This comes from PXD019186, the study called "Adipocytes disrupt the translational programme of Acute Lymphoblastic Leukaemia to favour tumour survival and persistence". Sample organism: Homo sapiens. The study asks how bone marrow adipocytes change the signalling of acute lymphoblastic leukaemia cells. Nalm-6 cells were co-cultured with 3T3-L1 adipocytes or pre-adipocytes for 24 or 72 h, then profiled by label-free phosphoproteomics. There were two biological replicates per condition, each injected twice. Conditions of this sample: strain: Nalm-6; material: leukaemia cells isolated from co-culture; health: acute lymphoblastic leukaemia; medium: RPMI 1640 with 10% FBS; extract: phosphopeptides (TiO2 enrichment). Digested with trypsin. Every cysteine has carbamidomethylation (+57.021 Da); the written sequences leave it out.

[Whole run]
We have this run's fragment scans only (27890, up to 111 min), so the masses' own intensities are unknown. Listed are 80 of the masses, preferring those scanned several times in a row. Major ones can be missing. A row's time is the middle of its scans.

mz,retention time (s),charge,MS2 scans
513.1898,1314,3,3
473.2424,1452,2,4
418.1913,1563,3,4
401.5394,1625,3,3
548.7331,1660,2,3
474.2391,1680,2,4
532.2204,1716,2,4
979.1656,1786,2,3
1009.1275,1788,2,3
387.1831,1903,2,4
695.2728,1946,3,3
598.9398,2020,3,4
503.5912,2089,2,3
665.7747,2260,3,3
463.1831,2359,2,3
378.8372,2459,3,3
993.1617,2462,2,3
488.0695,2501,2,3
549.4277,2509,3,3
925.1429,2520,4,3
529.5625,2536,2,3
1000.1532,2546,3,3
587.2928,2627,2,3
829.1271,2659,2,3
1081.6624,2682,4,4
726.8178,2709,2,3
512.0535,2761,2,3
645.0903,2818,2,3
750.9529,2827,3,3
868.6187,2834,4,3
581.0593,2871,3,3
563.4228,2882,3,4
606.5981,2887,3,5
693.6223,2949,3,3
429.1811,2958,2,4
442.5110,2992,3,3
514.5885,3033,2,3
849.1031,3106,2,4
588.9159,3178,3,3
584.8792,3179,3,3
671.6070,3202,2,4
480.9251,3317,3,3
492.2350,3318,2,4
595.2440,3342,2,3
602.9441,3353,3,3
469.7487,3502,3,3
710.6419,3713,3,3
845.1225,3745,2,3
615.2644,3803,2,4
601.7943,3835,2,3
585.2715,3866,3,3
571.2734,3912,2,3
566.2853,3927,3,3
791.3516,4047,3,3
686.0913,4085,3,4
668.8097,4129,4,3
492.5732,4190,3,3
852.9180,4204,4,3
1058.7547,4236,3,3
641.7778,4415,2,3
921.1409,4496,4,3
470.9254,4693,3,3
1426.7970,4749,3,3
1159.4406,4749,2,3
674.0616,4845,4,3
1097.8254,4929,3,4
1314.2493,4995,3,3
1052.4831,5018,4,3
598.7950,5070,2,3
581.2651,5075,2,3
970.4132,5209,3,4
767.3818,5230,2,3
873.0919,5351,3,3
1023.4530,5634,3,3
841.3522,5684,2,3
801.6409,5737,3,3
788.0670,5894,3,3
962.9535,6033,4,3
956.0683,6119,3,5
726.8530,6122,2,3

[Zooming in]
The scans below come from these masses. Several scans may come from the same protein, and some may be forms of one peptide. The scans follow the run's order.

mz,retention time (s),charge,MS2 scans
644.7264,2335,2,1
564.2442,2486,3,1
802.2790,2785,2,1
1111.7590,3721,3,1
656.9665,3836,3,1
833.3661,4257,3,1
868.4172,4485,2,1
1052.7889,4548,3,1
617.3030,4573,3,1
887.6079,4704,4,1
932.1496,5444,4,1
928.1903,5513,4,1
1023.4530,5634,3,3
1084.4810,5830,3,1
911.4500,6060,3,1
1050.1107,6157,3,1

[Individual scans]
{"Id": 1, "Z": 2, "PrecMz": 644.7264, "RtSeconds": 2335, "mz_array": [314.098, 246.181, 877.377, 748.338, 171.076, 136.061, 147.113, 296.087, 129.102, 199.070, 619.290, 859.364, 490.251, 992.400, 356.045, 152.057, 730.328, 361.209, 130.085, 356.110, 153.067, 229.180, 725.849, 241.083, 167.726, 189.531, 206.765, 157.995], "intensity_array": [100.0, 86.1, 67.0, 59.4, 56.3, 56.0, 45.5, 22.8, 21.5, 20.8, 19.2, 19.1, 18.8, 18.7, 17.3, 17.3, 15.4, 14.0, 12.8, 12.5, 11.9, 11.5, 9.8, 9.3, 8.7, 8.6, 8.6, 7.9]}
Annotated peaks:
314.098,b3-H3PO4
246.181,y2
877.377,y7
748.338,y6
147.113,y1
129.102,y1-H2O
199.070,b2-H3PO4
619.290,y5
859.364,y7-H2O
490.251,y4
992.400,y8
730.328,y6-H2O
361.209,y3
130.085,y1-NH3
Likeliest peptide: S[Phospho]EDEEEEDVK (high)

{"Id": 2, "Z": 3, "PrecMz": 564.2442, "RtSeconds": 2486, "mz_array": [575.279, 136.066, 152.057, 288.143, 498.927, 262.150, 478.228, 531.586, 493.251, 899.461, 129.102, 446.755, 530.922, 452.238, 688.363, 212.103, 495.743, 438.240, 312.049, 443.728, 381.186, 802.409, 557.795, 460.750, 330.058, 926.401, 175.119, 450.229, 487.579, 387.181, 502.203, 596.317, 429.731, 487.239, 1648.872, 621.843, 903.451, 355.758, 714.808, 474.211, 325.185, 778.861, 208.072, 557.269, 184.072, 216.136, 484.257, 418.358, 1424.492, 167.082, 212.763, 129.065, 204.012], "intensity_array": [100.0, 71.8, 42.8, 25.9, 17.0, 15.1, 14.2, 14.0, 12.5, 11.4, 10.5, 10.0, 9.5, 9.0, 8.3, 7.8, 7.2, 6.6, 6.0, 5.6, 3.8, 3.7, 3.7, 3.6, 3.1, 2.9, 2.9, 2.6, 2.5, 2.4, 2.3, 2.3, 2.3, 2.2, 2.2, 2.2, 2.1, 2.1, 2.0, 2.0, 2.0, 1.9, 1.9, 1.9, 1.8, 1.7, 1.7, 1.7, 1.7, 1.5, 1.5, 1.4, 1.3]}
Annotated peaks:
575.279,y5
288.143,y5^2
262.150,y2
478.228,y4
531.586,prec-H3PO4^3
899.461,y8
688.363,y6
212.103,PN internal
802.409,y7
557.795,y10^2
175.119,y1
450.229,y8^2
621.843,y11^2
325.185,PNL internal
557.269,y5-H2O
184.072,b2-H3PO4
216.136,KS internal
Likeliest peptide: S[Phospho]NS[Phospho]KSKPNLPSESR (high)

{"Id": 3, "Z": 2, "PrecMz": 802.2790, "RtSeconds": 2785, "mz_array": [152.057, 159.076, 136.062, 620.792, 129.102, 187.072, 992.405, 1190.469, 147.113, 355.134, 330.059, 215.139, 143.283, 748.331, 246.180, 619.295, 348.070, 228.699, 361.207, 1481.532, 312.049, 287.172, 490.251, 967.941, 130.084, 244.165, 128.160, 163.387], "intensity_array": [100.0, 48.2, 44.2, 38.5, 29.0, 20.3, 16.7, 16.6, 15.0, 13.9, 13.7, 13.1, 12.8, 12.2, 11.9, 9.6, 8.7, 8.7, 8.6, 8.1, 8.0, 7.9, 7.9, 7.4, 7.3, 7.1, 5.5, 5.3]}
Against scan 1, this peptide measures about 315.11 Da heavier. Recurring here: scan 1's y1, y2, y3, y4, y5, y6 and y8.
Annotated peaks:
159.076,a2
129.102,y1-H2O
187.072,b2
992.405,y8
1190.469,y10-H3PO4
147.113,y1
748.331,y6
246.180,y2
619.295,y5
361.207,y3
490.251,y4
130.084,y1-NH3
Likeliest peptide: DAES[Phospho]EDEEEEDVK (high)

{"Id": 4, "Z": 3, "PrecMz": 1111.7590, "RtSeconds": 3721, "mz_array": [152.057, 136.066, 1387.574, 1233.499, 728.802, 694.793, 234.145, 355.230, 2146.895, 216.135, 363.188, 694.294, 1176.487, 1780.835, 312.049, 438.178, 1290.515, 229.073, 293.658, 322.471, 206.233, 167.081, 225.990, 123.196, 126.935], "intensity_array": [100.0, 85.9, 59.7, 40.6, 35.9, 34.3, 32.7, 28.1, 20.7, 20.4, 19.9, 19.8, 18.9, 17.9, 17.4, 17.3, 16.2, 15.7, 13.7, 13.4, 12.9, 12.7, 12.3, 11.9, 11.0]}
Annotated peaks:
1387.574,y14
1233.499,y12
728.802,y15-H3PO4^2
234.145,y2
216.135,y2-H2O
363.188,y3
694.294,y14^2
1176.487,y11
1290.515,y13
Likeliest peptide: GYNHGQGSYSYSNSYNS[Phospho]PGGGGGSDYNYESK (very low) or GYNHGQGS[Phospho]YSYSNSYNSPGGGGGSDYNYESK (very low) or GYNHGQGSYS[Phospho]YSNSYNSPGGGGGSDYNYESK (very low) or GYNHGQGSYSYSNS[Phospho]YNSPGGGGGSDYNYESK (very low)
Localization is not certain.

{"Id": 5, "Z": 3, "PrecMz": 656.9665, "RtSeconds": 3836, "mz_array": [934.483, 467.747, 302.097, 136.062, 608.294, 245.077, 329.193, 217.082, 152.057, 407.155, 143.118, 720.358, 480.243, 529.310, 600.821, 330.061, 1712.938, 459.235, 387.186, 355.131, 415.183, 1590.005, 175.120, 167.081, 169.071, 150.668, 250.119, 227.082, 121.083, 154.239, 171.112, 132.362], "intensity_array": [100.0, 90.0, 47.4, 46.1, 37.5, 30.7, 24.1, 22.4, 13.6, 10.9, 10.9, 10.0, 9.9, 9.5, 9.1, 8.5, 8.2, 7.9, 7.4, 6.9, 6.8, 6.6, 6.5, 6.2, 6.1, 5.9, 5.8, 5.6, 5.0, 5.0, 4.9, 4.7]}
Annotated peaks:
934.483,y9
467.747,y9^2
302.097,b3
245.077,b2
329.193,y3
217.082,a2
143.118,GI-CO internal
529.310,y5
459.235,y9-NH3^2
387.186,a4
415.183,b4
175.120,y1
171.112,GI internal
Likeliest peptide: DEGIQES[Phospho]PVPNGHSLPGR (fairly high)

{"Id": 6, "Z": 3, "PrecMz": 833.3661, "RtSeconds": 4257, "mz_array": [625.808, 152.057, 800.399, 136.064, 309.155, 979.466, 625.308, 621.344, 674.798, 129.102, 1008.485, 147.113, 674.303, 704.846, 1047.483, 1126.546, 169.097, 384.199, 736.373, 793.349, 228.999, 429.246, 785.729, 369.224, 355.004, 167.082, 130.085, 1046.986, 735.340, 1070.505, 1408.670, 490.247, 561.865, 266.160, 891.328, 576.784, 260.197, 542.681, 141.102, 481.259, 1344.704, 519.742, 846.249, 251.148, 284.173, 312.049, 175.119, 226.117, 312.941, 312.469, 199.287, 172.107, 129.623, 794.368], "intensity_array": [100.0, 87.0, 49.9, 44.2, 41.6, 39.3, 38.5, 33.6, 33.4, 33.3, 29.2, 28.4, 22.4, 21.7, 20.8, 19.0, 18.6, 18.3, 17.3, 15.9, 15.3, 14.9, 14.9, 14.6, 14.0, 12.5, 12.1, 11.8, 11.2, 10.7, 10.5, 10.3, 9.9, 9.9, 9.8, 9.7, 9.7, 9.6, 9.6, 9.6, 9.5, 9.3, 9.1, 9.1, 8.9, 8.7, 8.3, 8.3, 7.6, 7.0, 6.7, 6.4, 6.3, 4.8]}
Annotated peaks:
309.155,b4-H3PO4
979.466,y8
621.344,y5
129.102,y1-H2O
147.113,y1
704.846,y12^2
1126.546,y9
169.097,b2
736.373,y6
793.349,b10-H3PO4
130.085,y1-NH3
1408.670,y12
490.247,y8^2
266.160,y2-H2O
891.328,b10
141.102,a2
284.173,y2
226.117,PGA internal
Likeliest peptide: APAS[Phospho]PGAGSDAQGPQFGWDHSLHK (fairly high)

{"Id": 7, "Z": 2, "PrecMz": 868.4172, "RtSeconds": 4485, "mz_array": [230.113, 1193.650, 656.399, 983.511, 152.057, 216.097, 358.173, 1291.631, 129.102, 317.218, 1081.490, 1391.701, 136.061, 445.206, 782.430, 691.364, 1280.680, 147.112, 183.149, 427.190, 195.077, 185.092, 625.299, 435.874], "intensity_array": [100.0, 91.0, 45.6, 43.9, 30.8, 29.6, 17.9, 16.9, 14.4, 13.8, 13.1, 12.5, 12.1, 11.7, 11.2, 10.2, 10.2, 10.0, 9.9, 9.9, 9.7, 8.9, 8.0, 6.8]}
Annotated peaks:
230.113,b2
1193.650,y12-H3PO4
656.399,y6
983.511,y10-H3PO4
216.097,QS internal
358.173,b3
1291.631,y12
129.102,y1-H2O
317.218,y3
1081.490,y10
445.206,b4
782.430,y8-H3PO4
1280.680,y13-H3PO4
147.112,y1
427.190,b4-H2O
185.092,SP internal
Likeliest peptide: TQQSPISNGS[Phospho]PELGIK (fairly high)

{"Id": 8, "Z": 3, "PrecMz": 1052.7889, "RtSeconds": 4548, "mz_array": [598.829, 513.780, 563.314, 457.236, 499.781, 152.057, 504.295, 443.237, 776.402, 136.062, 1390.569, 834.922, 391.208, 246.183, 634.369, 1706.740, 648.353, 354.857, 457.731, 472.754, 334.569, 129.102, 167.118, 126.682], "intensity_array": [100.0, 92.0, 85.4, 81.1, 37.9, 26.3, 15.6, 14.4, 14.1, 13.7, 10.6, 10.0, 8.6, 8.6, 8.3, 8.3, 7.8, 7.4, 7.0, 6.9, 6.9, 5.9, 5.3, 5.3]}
Annotated peaks:
598.829,b12^2
513.780,b10^2
563.314,b11^2
457.236,b9^2
504.295,b5
776.402,b8
1390.569,y12-H3PO4
834.922,b16^2
391.208,b4
246.183,y2
648.353,b7
129.102,y1-H2O
Likeliest peptide: GPVHISGQHLVAVEEDAES[Phospho]EDEEEEDVK (fairly high)

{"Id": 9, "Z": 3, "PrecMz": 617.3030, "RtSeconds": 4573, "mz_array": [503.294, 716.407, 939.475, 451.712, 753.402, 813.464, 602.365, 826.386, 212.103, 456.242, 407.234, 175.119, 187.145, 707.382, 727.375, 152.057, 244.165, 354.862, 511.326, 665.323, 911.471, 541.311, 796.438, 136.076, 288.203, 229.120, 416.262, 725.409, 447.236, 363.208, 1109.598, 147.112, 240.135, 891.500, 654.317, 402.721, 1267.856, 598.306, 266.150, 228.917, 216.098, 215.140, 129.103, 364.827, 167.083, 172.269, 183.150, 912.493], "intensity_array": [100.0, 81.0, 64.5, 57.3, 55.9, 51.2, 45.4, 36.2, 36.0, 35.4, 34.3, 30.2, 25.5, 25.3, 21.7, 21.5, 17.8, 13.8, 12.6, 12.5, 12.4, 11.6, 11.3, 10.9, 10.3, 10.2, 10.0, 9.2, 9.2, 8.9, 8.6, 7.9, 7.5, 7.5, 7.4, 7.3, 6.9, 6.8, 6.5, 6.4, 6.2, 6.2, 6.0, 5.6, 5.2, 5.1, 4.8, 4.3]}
Annotated peaks:
503.294,y4
716.407,y6
939.475,b9-H3PO4
813.464,y7
602.365,y5
826.386,b8-H3PO4
212.103,PN internal
407.234,y7^2
175.119,y1
187.145,a2
796.438,y7-NH3
136.076,Imm-Y
288.203,y2
416.262,y3
1109.598,y11-H3PO4
216.098,SQ internal
215.140,b2
Likeliest peptide: LTQYHGGS[Phospho]LPNVSQLR (fairly high) or LT[Phospho]QYHGGSLPNVSQLR (very low)
Localization is not certain.

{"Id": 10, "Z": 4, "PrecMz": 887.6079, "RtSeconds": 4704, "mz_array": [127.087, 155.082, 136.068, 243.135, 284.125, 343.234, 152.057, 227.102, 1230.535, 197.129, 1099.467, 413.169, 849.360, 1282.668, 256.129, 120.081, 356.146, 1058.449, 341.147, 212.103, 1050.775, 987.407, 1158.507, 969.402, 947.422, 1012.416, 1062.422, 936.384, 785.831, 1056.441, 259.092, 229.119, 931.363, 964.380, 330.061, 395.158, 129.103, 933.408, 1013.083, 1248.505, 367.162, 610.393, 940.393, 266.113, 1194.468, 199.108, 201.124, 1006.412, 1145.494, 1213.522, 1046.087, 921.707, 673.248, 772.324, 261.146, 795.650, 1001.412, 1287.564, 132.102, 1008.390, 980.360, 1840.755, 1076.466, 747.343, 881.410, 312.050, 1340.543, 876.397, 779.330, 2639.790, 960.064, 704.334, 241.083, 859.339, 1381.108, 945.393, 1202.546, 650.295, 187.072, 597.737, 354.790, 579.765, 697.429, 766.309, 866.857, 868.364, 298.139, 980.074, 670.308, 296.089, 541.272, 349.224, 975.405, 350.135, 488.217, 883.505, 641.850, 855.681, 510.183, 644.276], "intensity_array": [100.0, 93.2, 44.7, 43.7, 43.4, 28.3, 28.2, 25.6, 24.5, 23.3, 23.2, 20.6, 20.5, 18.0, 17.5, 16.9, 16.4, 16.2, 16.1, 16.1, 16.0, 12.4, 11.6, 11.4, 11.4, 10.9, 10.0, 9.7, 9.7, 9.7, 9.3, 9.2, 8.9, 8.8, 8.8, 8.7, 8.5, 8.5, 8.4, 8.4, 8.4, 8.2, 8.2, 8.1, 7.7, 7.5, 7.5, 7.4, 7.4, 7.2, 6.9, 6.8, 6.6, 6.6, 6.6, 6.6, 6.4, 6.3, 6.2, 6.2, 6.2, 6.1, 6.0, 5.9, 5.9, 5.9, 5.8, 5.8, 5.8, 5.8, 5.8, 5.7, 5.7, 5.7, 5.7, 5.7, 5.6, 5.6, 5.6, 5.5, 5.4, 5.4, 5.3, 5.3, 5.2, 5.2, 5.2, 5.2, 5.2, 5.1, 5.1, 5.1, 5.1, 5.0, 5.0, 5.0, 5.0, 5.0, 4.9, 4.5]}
Annotated peaks:
127.087,a2
155.082,b2
243.135,y2-H2O
284.125,b3
1230.535,b11
413.169,b4
256.129,a3
120.081,Imm-F
356.146,PEE internal
341.147,PNE internal
969.402,b25^3
785.831,b14^2
395.158,b4-H2O
933.408,b8
940.393,y16-H3PO4^2
266.113,b3-H2O
1145.494,y10-H3PO4
1213.522,b11-NH3
673.248,b6-NH3
261.146,y2
132.102,y1
980.360,y16-H2O^2
1202.546,a11
766.309,PNEFYD internal
866.857,y15-H3PO4^2
298.139,PEA internal
488.217,PNEF internal
510.183,b5-NH3
Likeliest peptide: GPEENYSRPEAPNEFYDGDHDNDKES[Phospho]DVEI (fairly high)

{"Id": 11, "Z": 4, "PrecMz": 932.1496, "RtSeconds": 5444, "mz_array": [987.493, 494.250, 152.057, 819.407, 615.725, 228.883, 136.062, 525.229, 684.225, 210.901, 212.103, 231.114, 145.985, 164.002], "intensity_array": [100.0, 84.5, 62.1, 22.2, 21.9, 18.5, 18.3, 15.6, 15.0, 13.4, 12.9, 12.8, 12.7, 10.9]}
Annotated peaks:
987.493,y10
494.250,y10^2
819.407,y8
212.103,b3-H3PO4
Likeliest peptide: AS[Phospho]ALGLGDGEEEAPPSRSDPDGGDS[Phospho]PLPASGGPLTCK selected as M+1 (very low) or ASALGLGDGEEEAPPSRS[Phospho]DPDGGDS[Phospho]PLPASGGPLTCK selected as M+1 (very low) or ASALGLGDGEEEAPPS[Phospho]RSDPDGGDS[Phospho]PLPASGGPLTCK selected as M+1 (very low)
Localization is not certain.

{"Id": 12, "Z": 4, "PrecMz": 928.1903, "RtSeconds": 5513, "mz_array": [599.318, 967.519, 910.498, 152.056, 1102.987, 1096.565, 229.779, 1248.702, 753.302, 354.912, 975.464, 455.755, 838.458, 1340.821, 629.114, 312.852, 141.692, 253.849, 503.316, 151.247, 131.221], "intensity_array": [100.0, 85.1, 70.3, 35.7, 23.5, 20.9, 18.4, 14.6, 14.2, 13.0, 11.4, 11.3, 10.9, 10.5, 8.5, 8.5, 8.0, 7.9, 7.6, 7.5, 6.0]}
Annotated peaks:
599.318,y5
967.519,y9
910.498,y8
1102.987,b20-H3PO4^2
1096.565,y10
753.302,b6
455.755,y8^2
Likeliest peptide: SCLS[Phospho]PKPPQGQEQQGQEDEVVLVEGPTLPETPR (very low) or S[Phospho]CLSPKPPQGQEQQGQEDEVVLVEGPTLPETPR (very low)
Localization is not certain.

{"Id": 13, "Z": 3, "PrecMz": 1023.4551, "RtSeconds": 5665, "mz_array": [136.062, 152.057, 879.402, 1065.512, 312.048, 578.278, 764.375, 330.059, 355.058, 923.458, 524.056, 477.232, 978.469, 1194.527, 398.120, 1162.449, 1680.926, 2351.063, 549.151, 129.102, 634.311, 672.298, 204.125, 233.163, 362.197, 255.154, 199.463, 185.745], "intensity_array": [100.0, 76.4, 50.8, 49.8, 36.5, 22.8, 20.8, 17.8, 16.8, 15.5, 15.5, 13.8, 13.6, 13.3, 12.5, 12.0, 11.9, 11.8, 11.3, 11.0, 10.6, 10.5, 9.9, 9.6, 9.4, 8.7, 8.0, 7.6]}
Annotated peaks:
879.402,y8
1065.512,y10
578.278,y5
764.375,y7
477.232,y4
978.469,y9
1194.527,y11
129.102,y1-H2O
634.311,b6
233.163,a2
362.197,y3
Likeliest peptide: LFSGTQIS[Phospho]TIAESEDSQESVDSVTDSQK (very low) or LFSGTQISTIAES[Phospho]EDSQESVDSVTDSQK (very low) or LFSGTQISTIAESEDS[Phospho]QESVDSVTDSQK (very low) or LFSGTQIST[Phospho]IAESEDSQESVDSVTDSQK (very low)
Localization is not certain.

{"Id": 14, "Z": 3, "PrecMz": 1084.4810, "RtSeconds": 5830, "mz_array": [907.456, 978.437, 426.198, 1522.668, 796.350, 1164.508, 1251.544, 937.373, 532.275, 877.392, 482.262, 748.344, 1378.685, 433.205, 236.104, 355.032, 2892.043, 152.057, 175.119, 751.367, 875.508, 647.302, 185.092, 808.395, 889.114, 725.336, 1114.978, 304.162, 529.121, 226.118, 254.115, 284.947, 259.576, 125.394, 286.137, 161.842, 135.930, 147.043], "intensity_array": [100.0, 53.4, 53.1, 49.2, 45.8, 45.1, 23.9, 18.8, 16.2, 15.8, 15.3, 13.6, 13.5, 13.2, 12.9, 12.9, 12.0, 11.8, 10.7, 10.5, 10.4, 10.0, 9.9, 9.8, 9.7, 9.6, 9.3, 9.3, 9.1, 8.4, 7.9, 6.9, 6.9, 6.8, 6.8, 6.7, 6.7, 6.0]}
Annotated peaks:
907.456,b10
978.437,y8
426.198,b5
1522.668,y13
796.350,y14-H3PO4^2
1164.508,y9
1251.544,y10
937.373,y16^2
532.275,y4
877.392,y7
482.262,PEVGV internal
748.344,y6
1378.685,b15
433.205,y3
175.119,y1
751.367,b8
647.302,y5
185.092,PS internal
808.395,b9
304.162,y2
226.118,b3
Likeliest peptide: PGAAEPEVGVPSSLSPSS[Phospho]PSSSWTETDVEER (fairly high) or PGAAEPEVGVPSSLSPS[Phospho]SPSSSWTETDVEER (very low)
Localization is not certain.

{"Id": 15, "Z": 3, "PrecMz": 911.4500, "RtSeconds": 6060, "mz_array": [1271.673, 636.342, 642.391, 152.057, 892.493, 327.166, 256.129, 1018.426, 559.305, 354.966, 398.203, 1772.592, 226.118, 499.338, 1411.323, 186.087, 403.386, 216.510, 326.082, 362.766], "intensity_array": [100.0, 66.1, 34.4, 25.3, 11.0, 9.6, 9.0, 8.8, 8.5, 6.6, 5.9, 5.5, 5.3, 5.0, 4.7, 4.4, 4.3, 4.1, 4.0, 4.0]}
Annotated peaks:
1271.673,y12
636.342,y12^2
642.391,y6
892.493,y8
1018.426,b10
559.305,y10^2
226.118,PQ internal
186.087,b2
Likeliest peptide: ANLAS[Phospho]PTPADIGSSVPGPQSYPIVTGR (low) or ANLASPT[Phospho]PADIGSSVPGPQSYPIVTGR (very low)
Localization is not certain.

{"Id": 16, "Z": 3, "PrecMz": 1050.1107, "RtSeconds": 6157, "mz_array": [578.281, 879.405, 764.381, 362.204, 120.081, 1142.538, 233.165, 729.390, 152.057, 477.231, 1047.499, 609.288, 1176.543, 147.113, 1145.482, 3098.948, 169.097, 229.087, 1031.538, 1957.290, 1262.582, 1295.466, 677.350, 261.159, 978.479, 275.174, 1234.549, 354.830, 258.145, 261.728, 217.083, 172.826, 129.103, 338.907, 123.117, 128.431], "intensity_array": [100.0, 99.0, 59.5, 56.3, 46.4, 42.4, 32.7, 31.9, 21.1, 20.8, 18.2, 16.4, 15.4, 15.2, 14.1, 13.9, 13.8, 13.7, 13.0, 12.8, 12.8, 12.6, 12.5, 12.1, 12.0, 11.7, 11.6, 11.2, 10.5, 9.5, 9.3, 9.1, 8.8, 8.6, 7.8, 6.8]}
Annotated peaks:
578.281,y5
879.405,y8
764.381,y7
362.204,y3
120.081,Imm-F
233.165,a2
729.390,b7-H3PO4
477.231,y4
1047.499,y10-H3PO4
1176.543,y11-H3PO4
147.113,y1
1145.482,y10
677.350,y6
261.159,b2
978.479,y9
275.174,y2
258.145,y2-NH3
217.083,ES internal
129.103,y1-H2O
Likeliest peptide: LFS[Phospho]GTQISTIAESEDSQES[Phospho]VDSVTDSQK (very low) or LFSGT[Phospho]QISTIAESEDSQES[Phospho]VDSVTDSQK (very low) or LFSGTQISTIAES[Phospho]EDSQES[Phospho]VDSVTDSQK (very low) or LFSGTQISTIAESEDS[Phospho]QES[Phospho]VDSVTDSQK (very low)
Localization is not certain.

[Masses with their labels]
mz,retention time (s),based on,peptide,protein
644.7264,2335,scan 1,S[Phospho]EDEEEEDVK,NPM1
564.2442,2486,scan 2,S[Phospho]NS[Phospho]KSKPNLPSESR,SRSF4
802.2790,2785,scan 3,DAES[Phospho]EDEEEEDVK,NPM1
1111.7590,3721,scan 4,GYNHGQGSYSYSNSYNS[Phospho]PGGGGGSDYNYESK (only a guess),"ILF3, if the peptide is right"
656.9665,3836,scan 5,DEGIQES[Phospho]PVPNGHSLPGR,PAX5
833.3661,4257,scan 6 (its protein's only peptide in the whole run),APAS[Phospho]PGAGSDAQGPQFGWDHSLHK,DCAF12 (rests on one peptide)
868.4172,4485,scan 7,TQQSPISNGS[Phospho]PELGIK,ELF2
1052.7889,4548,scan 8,GPVHISGQHLVAVEEDAES[Phospho]EDEEEEDVK,NPM1
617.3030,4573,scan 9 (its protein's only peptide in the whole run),LTQYHGGS[Phospho]LPNVSQLR (site uncertain),CRTC3 (rests on one peptide)
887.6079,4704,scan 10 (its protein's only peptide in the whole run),GPEENYSRPEAPNEFYDGDHDNDKES[Phospho]DVEI,HDAC3 (rests on one peptide)
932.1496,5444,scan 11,AS[Phospho]ALGLGDGEEEAPPSRSDPDGGDS[Phospho]PLPASGGPLTCK selected as M+1 (only a guess),"ZNF687, if the peptide is right"
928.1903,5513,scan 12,SCLS[Phospho]PKPPQGQEQQGQEDEVVLVEGPTLPETPR (only a guess),"NFATC2IP, if the peptide is right"
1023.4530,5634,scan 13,LFSGTQIS[Phospho]TIAESEDSQESVDSVTDSQK (only a guess),"CREB1 (or a close relative), if the peptide is right"
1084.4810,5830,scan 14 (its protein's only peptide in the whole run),PGAAEPEVGVPSSLSPSS[Phospho]PSSSWTETDVEER (site uncertain),PDE12 (rests on one peptide)
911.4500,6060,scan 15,ANLAS[Phospho]PTPADIGSSVPGPQSYPIVTGR (only a guess),"PAX5, if the peptide is right"
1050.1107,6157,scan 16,LFS[Phospho]GTQISTIAESEDSQES[Phospho]VDSVTDSQK (only a guess),"CREB1 (or a close relative), if the peptide is right"

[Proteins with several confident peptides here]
- Scans 1, 3 and 8: 3 peptides of Nucleophosmin (NPM1, P06748). These scans cover residues 107-134 of its 294 residues.